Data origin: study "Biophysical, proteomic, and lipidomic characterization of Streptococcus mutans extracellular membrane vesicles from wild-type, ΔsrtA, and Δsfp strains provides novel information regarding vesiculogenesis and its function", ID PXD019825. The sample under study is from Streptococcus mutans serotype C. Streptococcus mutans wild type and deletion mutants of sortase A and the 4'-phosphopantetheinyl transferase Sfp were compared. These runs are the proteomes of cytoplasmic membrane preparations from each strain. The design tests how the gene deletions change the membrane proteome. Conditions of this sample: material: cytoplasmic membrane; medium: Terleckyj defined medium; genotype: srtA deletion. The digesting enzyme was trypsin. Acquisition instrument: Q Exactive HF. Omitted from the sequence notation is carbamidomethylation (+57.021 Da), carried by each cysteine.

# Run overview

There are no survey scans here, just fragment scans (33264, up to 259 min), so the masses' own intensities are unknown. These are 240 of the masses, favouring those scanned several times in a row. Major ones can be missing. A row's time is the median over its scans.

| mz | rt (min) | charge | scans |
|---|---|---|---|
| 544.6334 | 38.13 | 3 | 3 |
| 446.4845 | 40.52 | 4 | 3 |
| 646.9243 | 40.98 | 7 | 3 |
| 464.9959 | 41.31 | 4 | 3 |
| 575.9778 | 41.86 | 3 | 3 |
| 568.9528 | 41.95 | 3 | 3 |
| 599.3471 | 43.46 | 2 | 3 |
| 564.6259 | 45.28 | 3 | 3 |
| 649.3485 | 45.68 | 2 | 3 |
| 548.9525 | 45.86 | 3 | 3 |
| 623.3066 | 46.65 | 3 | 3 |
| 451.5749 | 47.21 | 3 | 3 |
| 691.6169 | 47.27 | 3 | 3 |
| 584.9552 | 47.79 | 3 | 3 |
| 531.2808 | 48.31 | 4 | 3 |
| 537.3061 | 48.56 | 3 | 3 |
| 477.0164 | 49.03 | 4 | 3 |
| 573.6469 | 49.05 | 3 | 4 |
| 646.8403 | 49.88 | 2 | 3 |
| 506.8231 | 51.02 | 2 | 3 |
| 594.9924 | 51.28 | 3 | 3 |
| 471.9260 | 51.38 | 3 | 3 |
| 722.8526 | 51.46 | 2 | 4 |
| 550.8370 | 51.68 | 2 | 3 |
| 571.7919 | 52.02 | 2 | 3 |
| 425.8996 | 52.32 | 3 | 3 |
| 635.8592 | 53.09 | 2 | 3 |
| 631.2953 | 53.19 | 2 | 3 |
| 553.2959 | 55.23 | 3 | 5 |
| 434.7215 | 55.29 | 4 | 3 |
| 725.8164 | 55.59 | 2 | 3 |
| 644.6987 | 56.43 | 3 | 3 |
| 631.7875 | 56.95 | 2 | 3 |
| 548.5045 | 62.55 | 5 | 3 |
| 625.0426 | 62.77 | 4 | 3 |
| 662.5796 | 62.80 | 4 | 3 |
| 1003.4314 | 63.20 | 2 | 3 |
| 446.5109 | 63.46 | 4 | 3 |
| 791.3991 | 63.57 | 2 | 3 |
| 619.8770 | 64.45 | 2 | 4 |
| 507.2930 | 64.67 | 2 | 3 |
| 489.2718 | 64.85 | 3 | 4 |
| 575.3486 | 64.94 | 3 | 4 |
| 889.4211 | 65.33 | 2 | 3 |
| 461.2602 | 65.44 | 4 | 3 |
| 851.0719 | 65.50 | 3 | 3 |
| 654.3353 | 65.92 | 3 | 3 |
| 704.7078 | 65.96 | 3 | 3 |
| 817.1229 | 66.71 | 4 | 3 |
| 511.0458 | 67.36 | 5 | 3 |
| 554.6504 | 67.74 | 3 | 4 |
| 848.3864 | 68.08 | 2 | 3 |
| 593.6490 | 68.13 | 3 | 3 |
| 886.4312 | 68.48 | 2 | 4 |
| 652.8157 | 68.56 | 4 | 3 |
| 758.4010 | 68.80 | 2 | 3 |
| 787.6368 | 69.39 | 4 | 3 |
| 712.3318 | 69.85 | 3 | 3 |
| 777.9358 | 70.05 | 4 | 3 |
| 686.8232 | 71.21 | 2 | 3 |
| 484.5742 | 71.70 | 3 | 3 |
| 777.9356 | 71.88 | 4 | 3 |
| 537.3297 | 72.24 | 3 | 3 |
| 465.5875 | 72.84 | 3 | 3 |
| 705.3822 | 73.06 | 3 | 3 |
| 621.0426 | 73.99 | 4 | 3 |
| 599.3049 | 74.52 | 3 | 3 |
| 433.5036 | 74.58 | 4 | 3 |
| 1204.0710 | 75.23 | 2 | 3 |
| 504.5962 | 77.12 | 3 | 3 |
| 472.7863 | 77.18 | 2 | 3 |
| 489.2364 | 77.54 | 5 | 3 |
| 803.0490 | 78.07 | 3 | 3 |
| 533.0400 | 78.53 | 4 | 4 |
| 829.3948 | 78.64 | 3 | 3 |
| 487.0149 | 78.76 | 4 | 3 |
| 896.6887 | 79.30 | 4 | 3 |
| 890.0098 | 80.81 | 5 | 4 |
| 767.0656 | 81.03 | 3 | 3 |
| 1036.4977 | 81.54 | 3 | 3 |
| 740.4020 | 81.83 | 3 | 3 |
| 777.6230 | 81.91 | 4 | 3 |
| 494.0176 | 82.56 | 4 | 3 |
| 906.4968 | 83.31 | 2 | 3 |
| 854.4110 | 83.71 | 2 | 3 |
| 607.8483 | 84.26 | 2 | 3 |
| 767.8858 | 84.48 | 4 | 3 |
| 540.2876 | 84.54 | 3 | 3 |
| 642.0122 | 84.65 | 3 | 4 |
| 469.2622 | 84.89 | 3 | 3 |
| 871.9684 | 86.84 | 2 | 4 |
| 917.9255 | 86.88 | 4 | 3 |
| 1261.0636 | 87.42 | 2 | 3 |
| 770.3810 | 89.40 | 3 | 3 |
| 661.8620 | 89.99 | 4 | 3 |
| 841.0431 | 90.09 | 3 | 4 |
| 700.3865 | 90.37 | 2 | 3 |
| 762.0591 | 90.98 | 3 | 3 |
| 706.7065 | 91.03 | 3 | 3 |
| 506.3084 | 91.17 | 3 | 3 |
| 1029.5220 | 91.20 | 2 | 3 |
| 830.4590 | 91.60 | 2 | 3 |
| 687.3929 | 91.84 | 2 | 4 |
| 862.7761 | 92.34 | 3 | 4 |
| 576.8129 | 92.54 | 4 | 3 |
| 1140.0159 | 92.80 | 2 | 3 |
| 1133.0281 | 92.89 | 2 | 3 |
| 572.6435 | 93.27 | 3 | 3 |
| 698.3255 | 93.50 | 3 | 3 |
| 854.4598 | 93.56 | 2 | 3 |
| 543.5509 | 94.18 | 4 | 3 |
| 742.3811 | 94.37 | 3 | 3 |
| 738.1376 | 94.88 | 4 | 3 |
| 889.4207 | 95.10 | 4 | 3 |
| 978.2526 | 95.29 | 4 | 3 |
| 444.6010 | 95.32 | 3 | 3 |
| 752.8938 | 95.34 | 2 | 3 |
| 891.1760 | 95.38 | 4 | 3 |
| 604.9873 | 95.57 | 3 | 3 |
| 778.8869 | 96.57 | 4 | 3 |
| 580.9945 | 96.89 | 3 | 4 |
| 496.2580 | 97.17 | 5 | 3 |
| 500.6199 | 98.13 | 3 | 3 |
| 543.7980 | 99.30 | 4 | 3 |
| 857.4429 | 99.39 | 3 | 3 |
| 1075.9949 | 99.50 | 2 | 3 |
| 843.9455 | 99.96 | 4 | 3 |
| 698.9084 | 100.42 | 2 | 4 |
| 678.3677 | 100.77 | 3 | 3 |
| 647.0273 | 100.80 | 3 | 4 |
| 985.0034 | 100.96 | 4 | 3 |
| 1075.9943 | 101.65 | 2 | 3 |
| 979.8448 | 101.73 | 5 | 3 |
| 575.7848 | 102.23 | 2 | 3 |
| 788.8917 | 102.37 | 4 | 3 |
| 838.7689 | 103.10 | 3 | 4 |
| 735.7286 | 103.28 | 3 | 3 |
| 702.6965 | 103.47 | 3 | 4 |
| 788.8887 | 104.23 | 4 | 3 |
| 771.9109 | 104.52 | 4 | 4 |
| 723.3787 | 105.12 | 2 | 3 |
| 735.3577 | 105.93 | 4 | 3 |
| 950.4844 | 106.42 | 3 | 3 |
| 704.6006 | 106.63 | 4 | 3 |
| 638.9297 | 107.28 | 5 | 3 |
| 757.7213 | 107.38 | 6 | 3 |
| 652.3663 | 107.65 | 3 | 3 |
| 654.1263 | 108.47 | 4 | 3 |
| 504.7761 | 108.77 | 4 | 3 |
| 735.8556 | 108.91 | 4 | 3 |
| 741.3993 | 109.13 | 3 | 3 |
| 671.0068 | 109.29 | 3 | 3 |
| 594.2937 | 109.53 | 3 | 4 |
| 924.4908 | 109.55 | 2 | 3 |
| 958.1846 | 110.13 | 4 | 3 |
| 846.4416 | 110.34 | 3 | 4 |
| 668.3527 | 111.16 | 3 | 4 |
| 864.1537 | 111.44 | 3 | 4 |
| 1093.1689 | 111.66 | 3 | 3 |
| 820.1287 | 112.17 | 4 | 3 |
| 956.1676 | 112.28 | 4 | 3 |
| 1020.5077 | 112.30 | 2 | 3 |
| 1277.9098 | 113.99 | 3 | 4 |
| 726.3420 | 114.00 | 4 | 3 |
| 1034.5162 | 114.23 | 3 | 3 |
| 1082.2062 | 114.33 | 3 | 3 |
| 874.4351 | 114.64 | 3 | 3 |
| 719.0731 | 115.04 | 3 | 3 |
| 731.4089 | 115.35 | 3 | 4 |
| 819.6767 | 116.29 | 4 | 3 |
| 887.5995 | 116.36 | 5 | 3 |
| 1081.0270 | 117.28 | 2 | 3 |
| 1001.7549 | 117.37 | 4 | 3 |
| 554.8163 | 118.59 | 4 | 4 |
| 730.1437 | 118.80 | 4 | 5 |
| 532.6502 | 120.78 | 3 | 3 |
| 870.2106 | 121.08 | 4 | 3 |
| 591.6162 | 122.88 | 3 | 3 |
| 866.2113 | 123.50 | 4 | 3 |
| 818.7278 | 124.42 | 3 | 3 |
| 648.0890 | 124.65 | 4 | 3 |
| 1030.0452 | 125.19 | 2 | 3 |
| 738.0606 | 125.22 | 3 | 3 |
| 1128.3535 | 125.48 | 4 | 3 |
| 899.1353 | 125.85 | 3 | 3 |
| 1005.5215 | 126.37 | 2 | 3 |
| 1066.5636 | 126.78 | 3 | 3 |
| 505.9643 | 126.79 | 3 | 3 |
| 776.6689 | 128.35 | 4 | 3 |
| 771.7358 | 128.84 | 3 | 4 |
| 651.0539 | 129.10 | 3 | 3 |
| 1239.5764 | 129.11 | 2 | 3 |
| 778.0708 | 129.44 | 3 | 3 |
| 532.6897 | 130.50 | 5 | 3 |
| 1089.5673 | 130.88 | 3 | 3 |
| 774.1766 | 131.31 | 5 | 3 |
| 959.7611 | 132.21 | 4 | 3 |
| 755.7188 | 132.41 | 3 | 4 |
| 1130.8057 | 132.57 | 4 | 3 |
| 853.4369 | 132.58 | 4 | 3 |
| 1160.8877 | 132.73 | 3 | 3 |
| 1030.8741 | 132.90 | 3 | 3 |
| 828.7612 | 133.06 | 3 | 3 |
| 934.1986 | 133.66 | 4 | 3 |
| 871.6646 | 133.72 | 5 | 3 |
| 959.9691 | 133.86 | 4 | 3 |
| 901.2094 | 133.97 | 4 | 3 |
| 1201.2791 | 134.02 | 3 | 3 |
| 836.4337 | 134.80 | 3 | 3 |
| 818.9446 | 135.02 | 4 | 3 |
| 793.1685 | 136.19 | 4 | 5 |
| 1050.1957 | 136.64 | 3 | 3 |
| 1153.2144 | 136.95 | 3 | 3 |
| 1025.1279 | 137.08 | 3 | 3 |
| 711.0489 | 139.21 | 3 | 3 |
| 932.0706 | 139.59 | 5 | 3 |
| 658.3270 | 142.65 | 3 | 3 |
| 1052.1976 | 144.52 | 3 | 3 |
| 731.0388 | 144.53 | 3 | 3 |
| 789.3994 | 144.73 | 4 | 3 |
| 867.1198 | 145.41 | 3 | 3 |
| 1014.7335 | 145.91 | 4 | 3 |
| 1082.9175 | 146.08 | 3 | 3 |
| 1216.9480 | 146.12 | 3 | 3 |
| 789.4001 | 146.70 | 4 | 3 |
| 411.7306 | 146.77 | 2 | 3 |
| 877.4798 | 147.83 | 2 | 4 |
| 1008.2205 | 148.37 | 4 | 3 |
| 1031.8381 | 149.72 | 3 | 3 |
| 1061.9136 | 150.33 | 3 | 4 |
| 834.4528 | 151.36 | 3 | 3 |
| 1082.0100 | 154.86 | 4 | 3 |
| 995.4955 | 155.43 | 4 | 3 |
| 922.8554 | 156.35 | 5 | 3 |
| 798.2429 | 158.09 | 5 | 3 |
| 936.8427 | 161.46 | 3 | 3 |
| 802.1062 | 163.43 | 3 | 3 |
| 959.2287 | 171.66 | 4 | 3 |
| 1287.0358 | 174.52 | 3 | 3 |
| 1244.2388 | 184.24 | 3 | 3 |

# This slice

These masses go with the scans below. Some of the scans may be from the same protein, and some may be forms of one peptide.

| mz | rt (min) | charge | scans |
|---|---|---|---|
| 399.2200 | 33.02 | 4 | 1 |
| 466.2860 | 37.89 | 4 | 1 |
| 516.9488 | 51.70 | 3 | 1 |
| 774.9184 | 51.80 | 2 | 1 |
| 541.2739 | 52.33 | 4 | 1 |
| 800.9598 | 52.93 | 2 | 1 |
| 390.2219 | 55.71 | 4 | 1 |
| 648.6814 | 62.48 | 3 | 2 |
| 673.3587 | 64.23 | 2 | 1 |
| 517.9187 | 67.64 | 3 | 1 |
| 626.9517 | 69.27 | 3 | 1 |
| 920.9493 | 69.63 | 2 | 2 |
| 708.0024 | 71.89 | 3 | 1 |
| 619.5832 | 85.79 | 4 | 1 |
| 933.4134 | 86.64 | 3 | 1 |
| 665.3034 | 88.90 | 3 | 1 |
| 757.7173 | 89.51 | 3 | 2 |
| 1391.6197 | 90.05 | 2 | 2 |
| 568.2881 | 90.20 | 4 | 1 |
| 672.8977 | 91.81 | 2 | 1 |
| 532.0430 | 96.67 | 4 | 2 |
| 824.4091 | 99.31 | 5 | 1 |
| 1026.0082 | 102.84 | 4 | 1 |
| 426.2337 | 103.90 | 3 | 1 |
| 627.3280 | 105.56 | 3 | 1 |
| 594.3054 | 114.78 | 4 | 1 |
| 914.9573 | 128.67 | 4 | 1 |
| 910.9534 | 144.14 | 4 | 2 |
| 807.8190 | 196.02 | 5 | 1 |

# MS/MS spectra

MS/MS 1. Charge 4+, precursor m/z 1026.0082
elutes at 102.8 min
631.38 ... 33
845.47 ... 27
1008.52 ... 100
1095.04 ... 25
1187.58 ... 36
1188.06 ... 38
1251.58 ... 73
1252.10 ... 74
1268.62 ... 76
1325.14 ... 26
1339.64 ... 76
Interpreted peaks: y6 (631.38), y8 +VD (845.47), y9 +Y (1008.52), y11 +ME (1268.62), y12 +A (1339.64), b20^2 (1095.04), b22^2 +GQ (1187.58), b24^2 +QF (1325.14)
Best match: AMAELNHPNIVAIRDIGEEDGQQFLAMEYVDGADLKK, probability 90%
From: Serine/threonine-protein kinase StkP (pknB, A0AAX1K050)

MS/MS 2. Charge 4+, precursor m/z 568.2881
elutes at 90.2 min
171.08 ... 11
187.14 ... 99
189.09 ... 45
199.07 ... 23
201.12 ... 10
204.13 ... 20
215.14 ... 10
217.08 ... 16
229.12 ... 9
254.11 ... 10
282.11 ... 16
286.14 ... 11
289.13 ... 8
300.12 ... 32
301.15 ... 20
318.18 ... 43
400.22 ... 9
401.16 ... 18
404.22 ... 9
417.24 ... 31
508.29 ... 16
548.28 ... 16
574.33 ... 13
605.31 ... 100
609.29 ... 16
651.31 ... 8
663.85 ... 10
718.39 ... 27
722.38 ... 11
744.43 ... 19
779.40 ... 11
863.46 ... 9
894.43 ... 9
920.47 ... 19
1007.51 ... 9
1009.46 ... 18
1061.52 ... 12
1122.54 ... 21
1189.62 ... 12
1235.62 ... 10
Interpreted peaks: y2 +GK (204.13), y3 +N (318.18), y4 +V (417.24), y5 +M (548.28), y6 +G (605.31), y7 +L (718.39), y10 +DDI (1061.52), y11 +K (1189.62), y12^2 +H (663.85), y17^2 (920.47), b2 +DT (217.08), y3-NH3 (301.15), y4-NH3 (400.22), b2-H2O (199.07), b3-H2O (300.12), a2 (189.09), int. TI-CO (187.14), int. ID-CO (201.12), int. TI (215.14), int. ID (229.12), int. IDG (286.14), int. DGLD (401.16)
Best match: DTTIDGLDIHKDDILGMVNGK, probability 99%
From: DAK2 domain-containing protein (IGS65_006665, A0AAX1K0X4)

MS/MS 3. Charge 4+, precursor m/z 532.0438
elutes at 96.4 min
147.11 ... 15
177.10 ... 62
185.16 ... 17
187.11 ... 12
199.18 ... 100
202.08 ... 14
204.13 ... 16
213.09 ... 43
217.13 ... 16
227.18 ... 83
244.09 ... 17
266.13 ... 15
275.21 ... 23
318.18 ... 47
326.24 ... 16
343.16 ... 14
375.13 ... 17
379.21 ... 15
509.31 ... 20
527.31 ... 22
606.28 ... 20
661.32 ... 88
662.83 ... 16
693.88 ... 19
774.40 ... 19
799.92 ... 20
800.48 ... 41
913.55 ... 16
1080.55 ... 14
Interpreted peaks: y1 +K (147.11), y2 +K (275.21), y6 (800.48), y7 +L (913.55), y11^2 (693.88), y13^2 +PD (799.92), b2 +IL (227.18), b3 +V (326.24), b5 +SN (527.31), b5-H2O (509.31), a2 (199.18), int. VS (187.11), int. SN (202.08), int. PD (213.09), int. DQ (244.09), int. DQV (343.16), int. MDQ (375.13), int. LHQ (379.21)
Best match: ILVSNPDMDQVLHQLFKK, probability 90%
From: DAK2 domain-containing protein (IGS65_006665, A0AAX1K0X4)

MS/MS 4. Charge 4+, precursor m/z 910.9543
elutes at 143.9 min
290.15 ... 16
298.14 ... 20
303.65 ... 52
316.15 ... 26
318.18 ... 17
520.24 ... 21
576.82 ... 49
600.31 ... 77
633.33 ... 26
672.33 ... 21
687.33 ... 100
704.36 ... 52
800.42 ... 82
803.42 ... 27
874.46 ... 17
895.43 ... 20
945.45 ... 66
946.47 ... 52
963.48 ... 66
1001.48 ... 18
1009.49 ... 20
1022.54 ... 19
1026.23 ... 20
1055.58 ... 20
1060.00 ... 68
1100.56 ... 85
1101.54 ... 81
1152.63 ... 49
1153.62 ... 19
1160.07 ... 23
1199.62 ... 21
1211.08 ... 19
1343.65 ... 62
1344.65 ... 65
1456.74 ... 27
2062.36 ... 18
Interpreted peaks: y5 (600.31), y6 +S (687.33), y7 +L (800.42), y8 +Y (963.48), y9 +H (1100.56), y10 +V (1199.62), y12 +GS (1343.65), y12^2 (672.33), y13 +L (1456.74), y17^2 (945.45), y18^2 +Q (1009.49), y19^2 +T (1060.00), y21^2 +SL (1160.07), b3 +VTD (316.15), b5 +FG (520.24), b6 +I (633.33), b7 +A (704.36), b8 +V (803.42), b9 +A (874.46), y8-NH3 (946.47), b3-H2O (298.14), int. AFA (290.15), y12 isotope (1344.65)
Best match: VTDFGIAVAFAETSLTQTNSMLGSVHYLSPEQAR, probability 99%
From: Serine/threonine-protein kinase StkP (pknB, A0AAX1K050)

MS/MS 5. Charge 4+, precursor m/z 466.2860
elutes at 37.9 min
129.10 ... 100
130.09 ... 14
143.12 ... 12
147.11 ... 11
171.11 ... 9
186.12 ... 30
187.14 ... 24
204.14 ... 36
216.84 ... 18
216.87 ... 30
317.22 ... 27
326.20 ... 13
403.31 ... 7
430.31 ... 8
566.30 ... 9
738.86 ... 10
Interpreted peaks: -
Best match: no peptide assigned

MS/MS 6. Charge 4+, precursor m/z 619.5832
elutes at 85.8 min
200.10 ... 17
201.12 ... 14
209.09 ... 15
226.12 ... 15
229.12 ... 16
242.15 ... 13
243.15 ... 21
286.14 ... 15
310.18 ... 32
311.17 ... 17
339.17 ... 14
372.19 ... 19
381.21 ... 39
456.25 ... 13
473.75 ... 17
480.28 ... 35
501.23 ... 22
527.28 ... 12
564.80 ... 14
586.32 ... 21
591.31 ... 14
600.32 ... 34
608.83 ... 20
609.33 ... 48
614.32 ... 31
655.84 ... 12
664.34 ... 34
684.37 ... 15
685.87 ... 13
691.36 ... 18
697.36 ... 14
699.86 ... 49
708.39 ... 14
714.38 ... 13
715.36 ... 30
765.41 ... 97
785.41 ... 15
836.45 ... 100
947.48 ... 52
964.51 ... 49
Interpreted peaks: y2 +YK (310.18), y3 +A (381.21), y4 +V (480.28), y5 +E (609.33), y6 +V (708.39), y7 +G (765.41), y8 +A (836.45), y9 +Q (964.51), b2 +NK (243.15), b3 +E (372.19), b4 +E (501.23), b5 +L (614.32), b6 +T (715.36), b10^2 (564.80), b11^2 +A (600.32), b12^2 +Q (664.34), b13^2 +A (699.86), y5-H2O (591.31), y9-NH3 (947.48), y9-H2O^2 (473.75), b2-NH3 (226.12), b6-H2O (697.36), b12-NH3^2 (655.84), a5 (586.32), int. AQ (200.10), int. DL-CO (201.12), int. DL (229.12), int. LQ (242.15), int. GVE (286.14)
Best match: NKEELTGKDLAQALQAGVEVAYK, probability 99%
From: DAK2 domain-containing protein (IGS65_006665, A0AAX1K0X4)

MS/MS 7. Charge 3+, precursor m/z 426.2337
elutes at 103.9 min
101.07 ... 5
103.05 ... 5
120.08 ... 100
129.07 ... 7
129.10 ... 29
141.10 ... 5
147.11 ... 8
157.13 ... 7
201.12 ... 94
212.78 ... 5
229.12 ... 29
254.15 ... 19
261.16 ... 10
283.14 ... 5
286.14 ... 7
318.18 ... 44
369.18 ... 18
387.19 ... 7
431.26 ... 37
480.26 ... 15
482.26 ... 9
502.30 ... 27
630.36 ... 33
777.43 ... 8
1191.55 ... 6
Interpreted peaks: y1 +K (147.11), y2 +N (261.16), y3 +G (318.18), y4 +L (431.26), y5 +A (502.30), y7 +GA (630.36), y8 +F (777.43), b2 +DL (229.12), b3 +G (286.14), b4 +T (387.19), y1-H2O (129.10), b4-H2O (369.18), b5-H2O (482.26), a2 (201.12), int. GA-CO (101.07), int. GA (129.07), imm(F) (120.08)
Best match: DLGTIFGAALGNK, probability 99%
From: NCS2 family permease (IGS65_005830, A0AAX1K1M6)

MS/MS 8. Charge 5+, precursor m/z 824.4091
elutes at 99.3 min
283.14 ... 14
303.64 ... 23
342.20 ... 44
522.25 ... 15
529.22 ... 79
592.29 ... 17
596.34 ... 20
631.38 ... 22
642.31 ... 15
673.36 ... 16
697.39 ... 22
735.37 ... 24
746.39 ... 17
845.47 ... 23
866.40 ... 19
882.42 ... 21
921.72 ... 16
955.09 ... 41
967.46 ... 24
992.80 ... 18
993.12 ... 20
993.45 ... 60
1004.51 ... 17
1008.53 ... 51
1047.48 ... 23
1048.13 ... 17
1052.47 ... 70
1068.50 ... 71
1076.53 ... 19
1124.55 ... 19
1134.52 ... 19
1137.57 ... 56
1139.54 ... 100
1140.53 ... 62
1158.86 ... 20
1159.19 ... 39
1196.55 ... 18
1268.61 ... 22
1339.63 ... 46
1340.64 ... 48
Interpreted peaks: y6 (631.38), y7 +D (746.39), y8 +V (845.47), y9 +Y (1008.53), y10 +E (1137.57), y11 +M (1268.61), y12 +A (1339.63), b30^3 (1124.55), y20-H2O^2 (1134.52), y12 isotope (1340.64)
Best match: AM(ox)AELNHPNIVAIRDIGEEDGQQFLAMEYVDGADLKK picked at isotope +1, probability 50%
From: Serine/threonine-protein kinase StkP (pknB, A0AAX1K050), if the peptide is right

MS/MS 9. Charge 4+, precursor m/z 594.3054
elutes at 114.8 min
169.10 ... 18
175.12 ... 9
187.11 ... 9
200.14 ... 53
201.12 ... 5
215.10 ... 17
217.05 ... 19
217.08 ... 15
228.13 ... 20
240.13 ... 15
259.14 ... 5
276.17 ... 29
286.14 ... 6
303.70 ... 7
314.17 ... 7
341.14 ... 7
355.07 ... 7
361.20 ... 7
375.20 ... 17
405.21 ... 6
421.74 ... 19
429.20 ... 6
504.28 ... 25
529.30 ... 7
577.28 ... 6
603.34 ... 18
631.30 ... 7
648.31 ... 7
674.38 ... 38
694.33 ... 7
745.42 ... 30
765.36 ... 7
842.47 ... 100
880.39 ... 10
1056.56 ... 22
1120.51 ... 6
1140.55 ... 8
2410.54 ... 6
Interpreted peaks: y1 +R (175.12), y2 +T (276.17), y3 +E (405.21), y4 +V (504.28), y5 +V (603.34), y6 +A (674.38), y7 +A (745.42), y8 +P (842.47), y8^2 (421.74), y10 +DV (1056.56), b2 +NI (228.13), b3 +F (375.20), b5 +MA (577.28), b6 +A (648.31), b11 (1120.51), y2-NH3 (259.14), b6-NH3 (631.30), a2 (200.14), int. PA (169.10), int. DV-CO (187.11), int. DV (215.10), int. PAA (240.13), int. ADV (286.14), int. DVV (314.17), int. DVVD (429.20)
Best match: NIFMAAQSAADVVDVPAAVVETR, probability 99%
From: DAK2 domain-containing protein (IGS65_006665, A0AAX1K0X4)

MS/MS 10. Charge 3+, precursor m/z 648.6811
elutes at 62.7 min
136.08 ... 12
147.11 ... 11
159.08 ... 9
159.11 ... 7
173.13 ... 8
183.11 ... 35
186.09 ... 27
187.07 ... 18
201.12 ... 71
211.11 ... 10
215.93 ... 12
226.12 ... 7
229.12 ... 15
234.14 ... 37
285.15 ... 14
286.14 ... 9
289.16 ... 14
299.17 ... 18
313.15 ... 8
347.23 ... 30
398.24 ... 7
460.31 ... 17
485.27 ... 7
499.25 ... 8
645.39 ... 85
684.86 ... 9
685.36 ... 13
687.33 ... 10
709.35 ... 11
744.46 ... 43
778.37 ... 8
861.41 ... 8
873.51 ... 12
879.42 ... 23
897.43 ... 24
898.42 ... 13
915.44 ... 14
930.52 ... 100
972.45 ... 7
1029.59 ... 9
Interpreted peaks: y1 +K (147.11), y2 +S (234.14), y3 +L (347.23), y4 +I (460.31), y6 +GQ (645.39), y7 +V (744.46), y8 +E (873.51), y9 +G (930.52), y10 +V (1029.59), b2 +EV (229.12), b9 (915.44), y14-NH3^2 (684.86), b2-H2O (211.11), b7-H2O (709.35), b9-H2O (897.43), b9-NH3 (898.42), b10-NH3^2 (499.25), a2 (201.12), int. AS (159.08), int. GQ (186.09), int. GE (187.07), int. VGQ (285.15), int. VGE (286.14), int. GQI (299.17), int. VGQI (398.24), y14-NH3^2 isotope (685.36)
Best match: EVSDKPASTVGEVGQILSK, probability 99%
From: DAK2 domain-containing protein (IGS65_006665, A0AAX1K0X4)

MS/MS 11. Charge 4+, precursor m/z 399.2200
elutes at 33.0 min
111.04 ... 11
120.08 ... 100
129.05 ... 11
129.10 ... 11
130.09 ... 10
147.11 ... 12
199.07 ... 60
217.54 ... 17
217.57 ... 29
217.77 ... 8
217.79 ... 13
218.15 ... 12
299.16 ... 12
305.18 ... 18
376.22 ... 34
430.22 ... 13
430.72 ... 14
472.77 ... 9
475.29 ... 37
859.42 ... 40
Interpreted peaks: y1 +K (147.11), y2 +A (218.15), y3 +S (305.18), y4 +A (376.22), y5 +V (475.29), b8 (859.42), b8^2 (430.22), y1-H2O (129.10), y1-NH3 (130.09), imm(F) (120.08), b8^2 isotope (430.72)
Best match: KREGSSVDIFVASAK, probability 90%
From: Serine/threonine-protein kinase StkP (pknB, A0AAX1K050)

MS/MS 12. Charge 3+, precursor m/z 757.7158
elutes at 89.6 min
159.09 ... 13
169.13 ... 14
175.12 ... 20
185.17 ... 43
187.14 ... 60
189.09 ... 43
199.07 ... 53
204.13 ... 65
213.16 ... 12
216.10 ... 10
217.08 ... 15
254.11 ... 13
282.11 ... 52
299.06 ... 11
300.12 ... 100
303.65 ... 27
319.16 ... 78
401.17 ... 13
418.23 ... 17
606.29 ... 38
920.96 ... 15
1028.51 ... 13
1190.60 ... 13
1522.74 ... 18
Relative to scan 2, the neutral mass is about 1.00 Da heavier. The peaks in common include that scan's b2 and y2. Shifted by that mass, divided by the ion's charge: scan 2's y11 to 1190.60, y17^2 to 920.96.
Interpreted peaks: y2 +GK (204.13), y3 +N(deam) (319.16), y4 +V (418.23), y6 +GM (606.29), y6^2 (303.65), y11 (1190.60), y17^2 (920.96), b2 +DT (217.08), b2-H2O (199.07), b3-H2O (300.12), a2 (189.09), int. DGLD (401.17)
Best match: DTTIDGLDIHKDDILGMVN(deam)GK, probability 90%
From: DAK2 domain-containing protein (IGS65_006665, A0AAX1K0X4)

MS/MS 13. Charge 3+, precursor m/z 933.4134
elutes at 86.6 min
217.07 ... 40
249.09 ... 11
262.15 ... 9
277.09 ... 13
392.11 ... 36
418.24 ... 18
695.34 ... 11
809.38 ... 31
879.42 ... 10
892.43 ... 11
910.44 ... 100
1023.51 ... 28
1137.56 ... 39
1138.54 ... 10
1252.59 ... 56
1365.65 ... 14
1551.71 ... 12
Interpreted peaks: y2 +SR (262.15), y4 +GV (418.24), y6 +NY (695.34), y7 +N (809.38), y8 +T (910.44), y9 +L (1023.51), y10 +N (1137.56), y11 +D (1252.59), y14 +DAI (1551.71), b2 +M(ox)E (277.09), b3 +D (392.11), y8-H2O (892.43), a2 (249.09)
Best match: M(ox)EDYTGQDYKDAIDNLTNNYGVSR, probability 90%
From: Serine/threonine-protein kinase StkP (pknB, A0AAX1K050)

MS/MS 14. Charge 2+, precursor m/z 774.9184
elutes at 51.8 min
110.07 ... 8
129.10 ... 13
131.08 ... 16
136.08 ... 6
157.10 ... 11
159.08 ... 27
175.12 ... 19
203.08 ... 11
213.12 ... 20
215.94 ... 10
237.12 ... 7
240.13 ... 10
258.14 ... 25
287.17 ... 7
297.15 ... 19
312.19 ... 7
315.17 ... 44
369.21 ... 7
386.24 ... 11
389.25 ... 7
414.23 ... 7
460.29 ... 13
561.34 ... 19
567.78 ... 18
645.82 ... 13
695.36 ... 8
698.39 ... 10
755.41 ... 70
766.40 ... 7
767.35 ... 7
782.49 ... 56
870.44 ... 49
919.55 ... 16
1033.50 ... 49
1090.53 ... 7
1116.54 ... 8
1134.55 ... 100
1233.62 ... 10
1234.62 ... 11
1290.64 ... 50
Interpreted peaks: y1 +R (175.12), y7 (782.49), y8 +H (919.55), y8^2 (460.29), b2 +AM (203.08), b7 (767.35), prec-NH3^2 (766.40), imm(H) (110.07)
Best match: AMAELNHPNIVAIR, probability 90%
From: Serine/threonine-protein kinase StkP (pknB, A0AAX1K050)

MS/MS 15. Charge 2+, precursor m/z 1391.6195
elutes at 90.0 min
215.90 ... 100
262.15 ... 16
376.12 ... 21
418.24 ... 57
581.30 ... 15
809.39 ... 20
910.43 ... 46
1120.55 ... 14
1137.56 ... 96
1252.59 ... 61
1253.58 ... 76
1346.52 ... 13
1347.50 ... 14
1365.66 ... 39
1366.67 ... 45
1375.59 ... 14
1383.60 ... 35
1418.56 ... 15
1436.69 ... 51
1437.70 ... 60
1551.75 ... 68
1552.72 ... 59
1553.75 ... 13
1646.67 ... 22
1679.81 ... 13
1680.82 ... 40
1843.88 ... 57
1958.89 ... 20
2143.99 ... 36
Compared with scan 13, the neutral mass is about 15.99 Da lighter. Recurring here: scan 13's y2, y4, y7, y8, y10, y11 and y14. Shifted by that mass: scan 13's b3 to 376.12.
Interpreted peaks: y2 +SR (262.15), y4 +GV (418.24), y5 +Y (581.30), y7 +NN (809.39), y8 +T (910.43), y10 +NL (1137.56), y11 +D (1252.59), y12 +I (1365.66), y13 +A (1436.69), y14 +D (1551.75), y15 +K (1679.81), b3 +MED (376.12), b11 (1346.52), y10-NH3 (1120.55), y12 isotope (1366.67), y13 isotope (1437.70)
Best match: MEDYTGQDYKDAIDNLTNNYGVSR, probability 99%
From: Serine/threonine-protein kinase StkP (pknB, A0AAX1K050)

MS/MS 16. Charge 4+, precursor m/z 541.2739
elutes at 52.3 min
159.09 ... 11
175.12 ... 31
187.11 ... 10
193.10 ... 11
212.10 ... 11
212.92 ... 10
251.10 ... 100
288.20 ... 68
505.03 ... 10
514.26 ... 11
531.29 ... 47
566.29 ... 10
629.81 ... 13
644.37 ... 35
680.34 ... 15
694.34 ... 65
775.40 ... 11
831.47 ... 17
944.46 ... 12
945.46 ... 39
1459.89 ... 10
Interpreted peaks: y1 +R (175.12), y2 +L (288.20), y4 +QD (531.29), y5 +L (644.37), y6 +M (775.40), b10^2 (629.81), b11^2 +E (694.34), y4-NH3 (514.26)
Best match: RLTDRYHSTQEMLQDLR, probability 90%
From: Serine/threonine-protein kinase StkP (pknB, A0AAX1K050)

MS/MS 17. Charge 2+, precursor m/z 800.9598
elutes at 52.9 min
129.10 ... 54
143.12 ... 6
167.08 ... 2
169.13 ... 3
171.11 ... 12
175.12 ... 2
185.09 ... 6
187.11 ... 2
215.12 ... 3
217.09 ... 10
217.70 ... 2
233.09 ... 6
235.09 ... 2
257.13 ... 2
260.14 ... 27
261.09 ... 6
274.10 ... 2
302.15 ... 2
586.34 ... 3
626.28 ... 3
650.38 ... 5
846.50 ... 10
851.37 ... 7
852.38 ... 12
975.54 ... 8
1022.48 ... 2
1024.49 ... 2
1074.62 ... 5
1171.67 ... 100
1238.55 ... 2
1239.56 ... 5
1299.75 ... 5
Interpreted peaks: y1 +R (175.12), y8 (846.50), y9 +E (975.54), y10 +V (1074.62), y11 +P (1171.67), y11^2 (586.34), y12 +K (1299.75), y12^2 (650.38), b2 +AV (171.11), b3 +M (302.15), a2 (143.12), int. VS (187.11), int. MK (260.14)
Best match: AVMKPVEGTILTVSR, probability 99%
From: DAK2 domain-containing protein (IGS65_006665, A0AAX1K0X4)

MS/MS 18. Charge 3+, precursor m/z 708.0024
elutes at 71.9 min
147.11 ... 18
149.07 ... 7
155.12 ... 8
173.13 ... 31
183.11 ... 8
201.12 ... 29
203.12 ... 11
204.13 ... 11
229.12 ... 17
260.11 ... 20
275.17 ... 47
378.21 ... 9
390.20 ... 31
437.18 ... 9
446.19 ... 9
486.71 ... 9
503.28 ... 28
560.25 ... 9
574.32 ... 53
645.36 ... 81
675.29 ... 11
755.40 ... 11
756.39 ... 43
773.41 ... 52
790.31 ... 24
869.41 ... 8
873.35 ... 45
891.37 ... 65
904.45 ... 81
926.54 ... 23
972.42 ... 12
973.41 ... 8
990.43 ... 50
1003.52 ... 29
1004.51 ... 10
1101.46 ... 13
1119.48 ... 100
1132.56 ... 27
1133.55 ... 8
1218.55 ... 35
Interpreted peaks: y1 +K (147.11), y3 +GA (275.17), y4 +D (390.20), y5 +L (503.28), y6 +A (574.32), y7 +A (645.36), y8 +Q (773.41), y9 +M (904.45), y10 +V (1003.52), y11 +E (1132.56), b6 (675.29), b7 +D (790.31), b8 +T (891.37), b8^2 (446.19), b9 +V (990.43), b10 +E (1119.48), b11 +V (1218.55), y2-NH3 (201.12), y8-H2O (755.40), y8-NH3 (756.39), y8-H2O^2 (378.21), b8-H2O (873.35), b8-H2O^2 (437.18), b9-H2O (972.42), b9-NH3 (973.41), b9-H2O^2 (486.71), b10-H2O (1101.46), int. VE (229.12), int. MQ (260.11)
Best match: KSENTDDTVEVMQAALDGAK, probability 99%
From: DAK2 domain-containing protein (IGS65_006665, A0AAX1K0X4)

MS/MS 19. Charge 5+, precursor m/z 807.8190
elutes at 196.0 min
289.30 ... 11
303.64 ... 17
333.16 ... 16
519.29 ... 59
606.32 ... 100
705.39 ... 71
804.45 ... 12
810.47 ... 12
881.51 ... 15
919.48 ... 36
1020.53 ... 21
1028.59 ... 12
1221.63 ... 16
Interpreted peaks: y5 (519.29), y6 +S (606.32), y7 +V (705.39), y8 +V (804.45), y9 +D (919.48), y10 +T (1020.53), int. AFN (333.16)
Best match: TIPQGLTSLLAFNAANSLEDNLVAMTESLTDVVSGSVTR, probability 60%
From: DAK2 domain-containing protein (IGS65_006665, A0AAX1K0X4), if the peptide is right

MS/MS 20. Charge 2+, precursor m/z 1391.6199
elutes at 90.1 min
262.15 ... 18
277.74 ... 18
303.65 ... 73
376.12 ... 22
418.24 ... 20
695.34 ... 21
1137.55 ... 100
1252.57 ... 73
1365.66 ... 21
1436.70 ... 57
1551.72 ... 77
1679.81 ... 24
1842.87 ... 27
Same precursor as scan 15 and at about the same time. Recurring here: scan 15's y2, y4, y10, y11, y12, y13, y14 and y15.
Interpreted peaks: y2 +SR (262.15), y4 +GV (418.24), y6 +NY (695.34), y10 (1137.55), y11 +D (1252.57), y12 +I (1365.66), y13 +A (1436.70), y14 +D (1551.72), y15 +K (1679.81), y16 +Y (1842.87), b3 +MED (376.12)
Best match: MEDYTGQDYKDAIDNLTNNYGVSR, probability 90%
From: Serine/threonine-protein kinase StkP (pknB, A0AAX1K050)

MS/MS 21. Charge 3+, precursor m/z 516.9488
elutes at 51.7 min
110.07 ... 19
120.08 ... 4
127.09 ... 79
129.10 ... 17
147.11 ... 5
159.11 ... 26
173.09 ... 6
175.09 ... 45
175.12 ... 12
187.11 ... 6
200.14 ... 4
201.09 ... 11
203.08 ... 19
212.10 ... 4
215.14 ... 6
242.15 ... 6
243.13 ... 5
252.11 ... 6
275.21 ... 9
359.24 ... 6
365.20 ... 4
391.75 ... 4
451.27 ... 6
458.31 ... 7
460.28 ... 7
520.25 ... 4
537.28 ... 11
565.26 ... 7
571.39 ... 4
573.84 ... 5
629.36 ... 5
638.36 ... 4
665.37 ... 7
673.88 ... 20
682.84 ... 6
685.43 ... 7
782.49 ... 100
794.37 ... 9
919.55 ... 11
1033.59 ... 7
Same neutral mass as scan 14, in a different charge state and at about the same time. Shared peaks include that scan's b2, y1, y7, y8 and y8^2.
Interpreted peaks: y1 +R (175.12), y3 +AI (359.24), y4 +V (458.31), y5 +I (571.39), y6 +N (685.43), y7 +P (782.49), y7^2 (391.75), y8 +H (919.55), y8^2 (460.28), y9 +N (1033.59), y10^2 +L (573.84), y11^2 +E (638.36), y12^2 +A (673.88), b2 +AM (203.08), y11-H2O^2 (629.36), y12-NH3^2 (665.37), a2 (175.09), int. AE-CO (173.09), int. AE (201.09), int. PN (212.10), int. EL-CO (215.14), int. EL (243.13), int. NH (252.11), int. LNH (365.20), imm(H) (110.07)
Best match: AMAELNHPNIVAIR, probability 99%
From: Serine/threonine-protein kinase StkP (pknB, A0AAX1K050)

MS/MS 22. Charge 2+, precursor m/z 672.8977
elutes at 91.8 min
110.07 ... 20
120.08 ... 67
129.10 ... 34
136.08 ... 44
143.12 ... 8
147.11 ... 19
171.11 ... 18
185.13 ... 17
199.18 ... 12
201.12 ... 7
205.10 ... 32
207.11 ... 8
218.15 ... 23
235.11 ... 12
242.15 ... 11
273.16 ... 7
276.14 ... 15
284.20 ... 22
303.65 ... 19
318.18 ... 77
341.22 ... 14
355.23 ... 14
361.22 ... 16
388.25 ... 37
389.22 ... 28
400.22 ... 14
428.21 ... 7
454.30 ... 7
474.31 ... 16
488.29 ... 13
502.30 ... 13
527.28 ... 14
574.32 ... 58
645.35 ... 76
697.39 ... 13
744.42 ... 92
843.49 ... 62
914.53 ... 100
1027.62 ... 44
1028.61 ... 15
Interpreted peaks: y1 +K (147.11), y2 +A (218.15), y4 +GL (388.25), y6 +GE (574.32), y7 +A (645.35), y8 +V (744.42), y9 +V (843.49), y10 +A (914.53), y11 +I (1027.62), b2 +FG (205.10), b3 +I (318.18), b5 +IA (502.30), y1-H2O (129.10), y2-NH3 (201.12), a5 (474.31), int. GI-CO (143.12), int. GI (171.11), int. IA (185.13), int. GLA (242.15), int. GII (284.20), int. AVVA (341.22), int. GIIA (355.23), imm(F) (120.08)
Best match: FGIIAVVAGEGLAK, probability 99%
From: DAK2 domain-containing protein (IGS65_006665, A0AAX1K0X4)

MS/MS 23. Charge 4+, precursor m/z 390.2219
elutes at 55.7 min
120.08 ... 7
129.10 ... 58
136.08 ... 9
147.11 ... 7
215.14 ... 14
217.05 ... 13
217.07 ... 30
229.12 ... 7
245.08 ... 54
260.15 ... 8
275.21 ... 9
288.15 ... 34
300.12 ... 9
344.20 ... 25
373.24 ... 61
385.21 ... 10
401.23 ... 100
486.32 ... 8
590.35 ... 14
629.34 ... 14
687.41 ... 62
Interpreted peaks: y1 +K (147.11), y2 +K (275.21), y5 +DSL (590.35), y6 +P (687.41), y6^2 (344.20), b2 +RM (288.15), b3 +I (401.23), b5 +ID (629.34), y1-H2O (129.10), a2 (260.15), a3 (373.24), int. ID (229.12), int. DE (245.08), int. PDS (300.12)
Best match: RMIIDEIPDSLKK, probability 99%
From: NCS2 family permease (IGS65_005830, A0AAX1K1M6)

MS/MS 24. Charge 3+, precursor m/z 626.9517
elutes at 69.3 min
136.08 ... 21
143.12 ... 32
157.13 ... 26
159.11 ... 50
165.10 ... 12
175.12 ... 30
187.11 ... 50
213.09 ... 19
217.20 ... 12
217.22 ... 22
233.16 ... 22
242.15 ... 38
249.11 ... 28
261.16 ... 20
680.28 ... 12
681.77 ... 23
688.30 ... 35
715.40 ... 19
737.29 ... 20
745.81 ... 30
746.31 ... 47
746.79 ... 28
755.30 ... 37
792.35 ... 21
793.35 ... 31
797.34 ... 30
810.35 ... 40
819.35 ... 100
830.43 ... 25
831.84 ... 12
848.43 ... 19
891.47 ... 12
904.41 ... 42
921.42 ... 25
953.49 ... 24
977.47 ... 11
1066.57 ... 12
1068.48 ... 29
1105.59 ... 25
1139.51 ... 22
Interpreted peaks: -
Best match: no peptide assigned

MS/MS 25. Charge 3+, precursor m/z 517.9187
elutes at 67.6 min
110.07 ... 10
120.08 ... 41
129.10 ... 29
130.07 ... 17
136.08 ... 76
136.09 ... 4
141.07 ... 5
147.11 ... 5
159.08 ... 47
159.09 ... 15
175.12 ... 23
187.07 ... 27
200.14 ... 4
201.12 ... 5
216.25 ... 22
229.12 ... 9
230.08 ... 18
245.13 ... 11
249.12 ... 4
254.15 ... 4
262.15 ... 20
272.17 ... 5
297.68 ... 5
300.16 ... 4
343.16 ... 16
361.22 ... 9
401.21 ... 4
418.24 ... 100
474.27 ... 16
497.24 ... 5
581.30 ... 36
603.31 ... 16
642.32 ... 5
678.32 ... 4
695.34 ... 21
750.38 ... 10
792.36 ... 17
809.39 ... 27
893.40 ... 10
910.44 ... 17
Compared with scan 15, this peptide measures about 1230.49 Da lighter. Shared peaks include scan 15's y2, y4, y5, y7 and y8.
Interpreted peaks: y1 +R (175.12), y2 +S (262.15), y3 +V (361.22), y4 +G (418.24), y5 +Y (581.30), y6 +N (695.34), y7 +N (809.39), y8 +T (910.44), b2 +DA (187.07), b3 +I (300.16), b6 +DNL (642.32), y2-NH3 (245.13), y4-NH3 (401.21), y6-NH3 (678.32), y7-NH3 (792.36), y8-NH3 (893.40), a2 (159.08), int. ID-CO (201.12), int. ID (229.12), int. DN (230.08), int. IDN (343.16), imm(Y) (136.08)
Best match: DAIDNLTNNYGVSR, probability 99%
From: Serine/threonine-protein kinase StkP (pknB, A0AAX1K050)

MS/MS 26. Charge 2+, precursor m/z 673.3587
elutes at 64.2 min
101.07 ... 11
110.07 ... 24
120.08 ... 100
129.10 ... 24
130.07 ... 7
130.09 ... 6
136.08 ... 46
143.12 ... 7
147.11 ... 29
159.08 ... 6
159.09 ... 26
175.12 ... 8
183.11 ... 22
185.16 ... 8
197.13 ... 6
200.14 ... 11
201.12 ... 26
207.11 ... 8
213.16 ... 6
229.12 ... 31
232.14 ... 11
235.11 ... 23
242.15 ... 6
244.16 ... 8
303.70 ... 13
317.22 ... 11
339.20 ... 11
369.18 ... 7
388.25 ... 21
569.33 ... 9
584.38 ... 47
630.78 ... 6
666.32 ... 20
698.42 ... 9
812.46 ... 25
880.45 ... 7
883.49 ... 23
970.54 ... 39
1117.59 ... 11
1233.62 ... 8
Interpreted peaks: y1 +K (147.11), y3 +AV (317.22), y4 +A (388.25), y6 +PV (584.38), y7 +N (698.42), y8 +N (812.46), y9 +A (883.49), y10 +S (970.54), y11 +F (1117.59), b2 +ID (229.12), y1-H2O (129.10), y1-NH3 (130.09), a2 (201.12), int. SA (159.08), int. PV (197.13), int. FS-CO (207.11), int. FS (235.11), int. VAA (242.15), int. PVAA (339.20), imm(F) (120.08)
Best match: IDFSANNPVAAVK, probability 99%
From: NCS2 family permease (IGS65_005830, A0AAX1K1M6)

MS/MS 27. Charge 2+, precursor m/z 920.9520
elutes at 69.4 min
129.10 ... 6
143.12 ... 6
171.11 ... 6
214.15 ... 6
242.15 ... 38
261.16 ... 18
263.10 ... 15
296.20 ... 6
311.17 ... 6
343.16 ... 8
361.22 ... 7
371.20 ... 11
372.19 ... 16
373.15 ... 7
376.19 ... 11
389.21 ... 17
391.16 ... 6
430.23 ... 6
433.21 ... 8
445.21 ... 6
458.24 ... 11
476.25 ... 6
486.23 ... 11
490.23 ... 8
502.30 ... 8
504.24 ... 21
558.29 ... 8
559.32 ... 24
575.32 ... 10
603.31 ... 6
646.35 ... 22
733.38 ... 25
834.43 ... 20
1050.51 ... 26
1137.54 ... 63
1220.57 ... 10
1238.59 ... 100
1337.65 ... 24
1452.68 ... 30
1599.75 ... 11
Interpreted peaks: y2 +NK (261.16), y4 +LQ (502.30), y5 +G (559.32), y6 +S (646.35), y7 +S (733.38), y8 +T (834.43), y10 +ES (1050.51), y11 +S (1137.54), y12 +T (1238.59), y13 +V (1337.65), y15 +FD (1599.75), b3 +AGI (242.15), b4 +F (389.21), b5 +D (504.24), b6 +V (603.31), b15 (1452.68), y1-H2O (129.10), y3-H2O (371.20), y3-NH3 (372.19), y12-H2O (1220.57), b5-H2O (486.23), a3 (214.15), a4 (361.22), a5 (476.25), a6 (575.32), int. GI-CO (143.12), int. GI (171.11), int. FD (263.10), int. IFD (376.19), int. GIFD (433.21)
Best match: AGIFDVTSESTSSGLQNK, probability 99%
From: NCS2 family permease (IGS65_005830, A0AAX1K1M6)

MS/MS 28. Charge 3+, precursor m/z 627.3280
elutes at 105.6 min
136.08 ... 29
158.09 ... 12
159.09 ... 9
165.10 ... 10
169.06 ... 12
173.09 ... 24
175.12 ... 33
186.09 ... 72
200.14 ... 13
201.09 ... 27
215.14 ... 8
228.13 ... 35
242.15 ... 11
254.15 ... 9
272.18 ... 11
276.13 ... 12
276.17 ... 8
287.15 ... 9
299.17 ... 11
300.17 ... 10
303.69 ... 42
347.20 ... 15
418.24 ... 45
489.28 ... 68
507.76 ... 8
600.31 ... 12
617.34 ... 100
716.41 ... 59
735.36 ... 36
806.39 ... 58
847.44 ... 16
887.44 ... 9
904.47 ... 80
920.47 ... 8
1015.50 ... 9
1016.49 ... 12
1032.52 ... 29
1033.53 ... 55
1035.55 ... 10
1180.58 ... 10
Interpreted peaks: y1 +R (175.12), y2 +T (276.17), y3 +A (347.20), y4 +A (418.24), y5 +A (489.28), y6 +Q (617.34), y7 +V (716.41), y8 +M (847.44), y9 +G (904.47), y10 +Q (1032.52), b2 +AN (186.09), b3 +I (299.17), b10 (1033.53), y3-H2O^2 (165.10), y6-NH3 (600.31), y6-H2O^2 (300.17), y9-NH3 (887.44), y10-H2O^2 (507.76), b2-NH3 (169.06), b10-H2O (1015.50), b10-NH3 (1016.49), a2 (158.09), int. AT (173.09), int. NI-CO (200.14), int. IT (215.14), int. NI (228.13), int. FQ (276.13)
Best match: ANITTSLFQGMVQAAATR, probability 99%
From: DAK2 domain-containing protein (IGS65_006665, A0AAX1K0X4)

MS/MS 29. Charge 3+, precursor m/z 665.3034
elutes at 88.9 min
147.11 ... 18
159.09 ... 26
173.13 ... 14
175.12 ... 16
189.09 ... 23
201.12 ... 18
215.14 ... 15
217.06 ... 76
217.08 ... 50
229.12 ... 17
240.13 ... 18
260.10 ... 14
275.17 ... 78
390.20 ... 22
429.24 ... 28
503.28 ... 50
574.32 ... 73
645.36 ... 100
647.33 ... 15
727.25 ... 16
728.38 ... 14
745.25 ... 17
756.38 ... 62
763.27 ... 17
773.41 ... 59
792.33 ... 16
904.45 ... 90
Against scan 18, this peptide measures about 128.10 Da lighter. The peaks in common include scan 18's y1, y3, y4, y5, y6, y7, y8 and y9. Moved by the same mass: that scan's b8 to 763.27 (b7 here).
Interpreted peaks: y1 +K (147.11), y3 +GA (275.17), y4 +D (390.20), y5 +L (503.28), y6 +A (574.32), y7 +A (645.36), y8 +Q (773.41), y9 +M (904.45), b2 +SE (217.08), b7 (763.27), y2-NH3 (201.12), y8-NH3 (756.38), a2 (189.09), int. VE (229.12), int. MQ (260.10)
Best match: SENTDDTVEVMQAALDGAK, probability 99%
From: DAK2 domain-containing protein (IGS65_006665, A0AAX1K0X4)

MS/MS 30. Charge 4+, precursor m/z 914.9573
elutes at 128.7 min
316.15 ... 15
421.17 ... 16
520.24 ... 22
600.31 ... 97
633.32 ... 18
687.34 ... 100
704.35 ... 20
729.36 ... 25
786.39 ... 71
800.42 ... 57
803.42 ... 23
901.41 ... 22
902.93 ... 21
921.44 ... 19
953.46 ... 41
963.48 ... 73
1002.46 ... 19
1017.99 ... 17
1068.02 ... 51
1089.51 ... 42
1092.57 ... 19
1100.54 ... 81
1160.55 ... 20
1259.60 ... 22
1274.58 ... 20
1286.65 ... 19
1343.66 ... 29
Relative to scan 4, this peptide measures about 16.01 Da heavier. Recurring here: scan 4's b7, b8, y5, y6, y7, y8, y9 and y12. Shifted by that mass, divided by the ion's charge: that scan's y17^2 to 953.46, y19^2 to 1068.02.
Interpreted peaks: y5 (600.31), y6 +S (687.34), y7 +L (800.42), y8 +Y (963.48), y9 +H (1100.54), y11 +SV (1286.65), y12 +G (1343.66), y16^2 (902.93), y17^2 +T (953.46), y19^2 +TQ (1068.02), b3 +VTD (316.15), b5 +FG (520.24), b6 +I (633.32), b7 +A (704.35), b8 +V (803.42), b11 +AFA (1092.57), y23-NH3^2 (1274.58)
Best match: VTDFGIAVAFAETSLTQTNSM(ox)LGSVHYLSPEQAR, probability 90%
From: Serine/threonine-protein kinase StkP (pknB, A0AAX1K050)

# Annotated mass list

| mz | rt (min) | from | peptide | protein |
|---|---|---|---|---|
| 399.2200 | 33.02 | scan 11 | KREGSSVDIFVASAK | pknB |
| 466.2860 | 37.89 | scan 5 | no label | - |
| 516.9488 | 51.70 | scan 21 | AMAELNHPNIVAIR | pknB |
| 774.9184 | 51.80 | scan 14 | AMAELNHPNIVAIR | pknB |
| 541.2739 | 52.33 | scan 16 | RLTDRYHSTQEMLQDLR | pknB |
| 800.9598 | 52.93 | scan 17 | AVMKPVEGTILTVSR | DAK2 domain-containing protein (A0AAX1K0X4) |
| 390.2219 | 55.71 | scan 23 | RMIIDEIPDSLKK | NCS2 family permease (A0AAX1K1M6) |
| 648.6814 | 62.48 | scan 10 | EVSDKPASTVGEVGQILSK | DAK2 domain-containing protein (A0AAX1K0X4) |
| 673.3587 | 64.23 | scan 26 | IDFSANNPVAAVK | NCS2 family permease (A0AAX1K1M6) |
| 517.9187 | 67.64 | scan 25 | DAIDNLTNNYGVSR | pknB |
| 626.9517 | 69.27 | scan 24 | no label | - |
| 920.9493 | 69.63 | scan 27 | AGIFDVTSESTSSGLQNK | NCS2 family permease (A0AAX1K1M6) |
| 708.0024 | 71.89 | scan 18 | KSENTDDTVEVMQAALDGAK | DAK2 domain-containing protein (A0AAX1K0X4) |
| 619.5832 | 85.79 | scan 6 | NKEELTGKDLAQALQAGVEVAYK | DAK2 domain-containing protein (A0AAX1K0X4) |
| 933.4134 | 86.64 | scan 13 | M(ox)EDYTGQDYKDAIDNLTNNYGVSR | pknB |
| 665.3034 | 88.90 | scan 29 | SENTDDTVEVMQAALDGAK | DAK2 domain-containing protein (A0AAX1K0X4) |
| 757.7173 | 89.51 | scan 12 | DTTIDGLDIHKDDILGMVN(deam)GK | DAK2 domain-containing protein (A0AAX1K0X4) |
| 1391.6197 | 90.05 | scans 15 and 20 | MEDYTGQDYKDAIDNLTNNYGVSR | pknB |
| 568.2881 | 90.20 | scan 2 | DTTIDGLDIHKDDILGMVNGK | DAK2 domain-containing protein (A0AAX1K0X4) |
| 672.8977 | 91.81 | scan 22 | FGIIAVVAGEGLAK | DAK2 domain-containing protein (A0AAX1K0X4) |
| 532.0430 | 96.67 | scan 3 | ILVSNPDMDQVLHQLFKK | DAK2 domain-containing protein (A0AAX1K0X4) |
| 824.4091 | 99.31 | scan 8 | AM(ox)AELNHPNIVAIRDIGEEDGQQFLAMEYVDGADLKK picked at isotope +1 (uncertain) | pknB, if the peptide is right |
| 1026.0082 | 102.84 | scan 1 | AMAELNHPNIVAIRDIGEEDGQQFLAMEYVDGADLKK | pknB |
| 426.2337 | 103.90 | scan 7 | DLGTIFGAALGNK | NCS2 family permease (A0AAX1K1M6) |
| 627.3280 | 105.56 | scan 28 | ANITTSLFQGMVQAAATR | DAK2 domain-containing protein (A0AAX1K0X4) |
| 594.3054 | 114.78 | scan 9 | NIFMAAQSAADVVDVPAAVVETR | DAK2 domain-containing protein (A0AAX1K0X4) |
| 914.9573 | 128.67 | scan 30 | VTDFGIAVAFAETSLTQTNSM(ox)LGSVHYLSPEQAR | pknB |
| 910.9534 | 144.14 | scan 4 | VTDFGIAVAFAETSLTQTNSMLGSVHYLSPEQAR | pknB |
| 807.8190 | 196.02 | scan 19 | TIPQGLTSLLAFNAANSLEDNLVAMTESLTDVVSGSVTR (uncertain) | DAK2 domain-containing protein (A0AAX1K0X4), if the peptide is right |

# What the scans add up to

- Scans 1, 4, 11, 13, 14, 15, 16, 20, 21, 25 and 30: 7 peptides of Serine/threonine-protein kinase StkP (pknB, A0AAX1K050). These scans cover residues 64-100, 152-185, 254-270, 421-435 and 439-462 of its 616 residues. Scan 8 may belong here too.
- Scans 2, 3, 6, 9, 10, 12, 17, 18, 22, 28 and 29: 10 peptides of DAK2 domain-containing protein (IGS65_006665, A0AAX1K0X4). These scans cover residues 2-19, 54-72, 99-136, 145-164, 340-353, 397-419 and 462-500 of its 555 residues. Scan 19 may belong here too.
- Scans 7, 23, 26 and 27: 4 peptides of NCS2 family permease (IGS65_005830, A0AAX1K1M6). These scans cover residues 120-132, 238-263 and 304-321 of its 476 residues.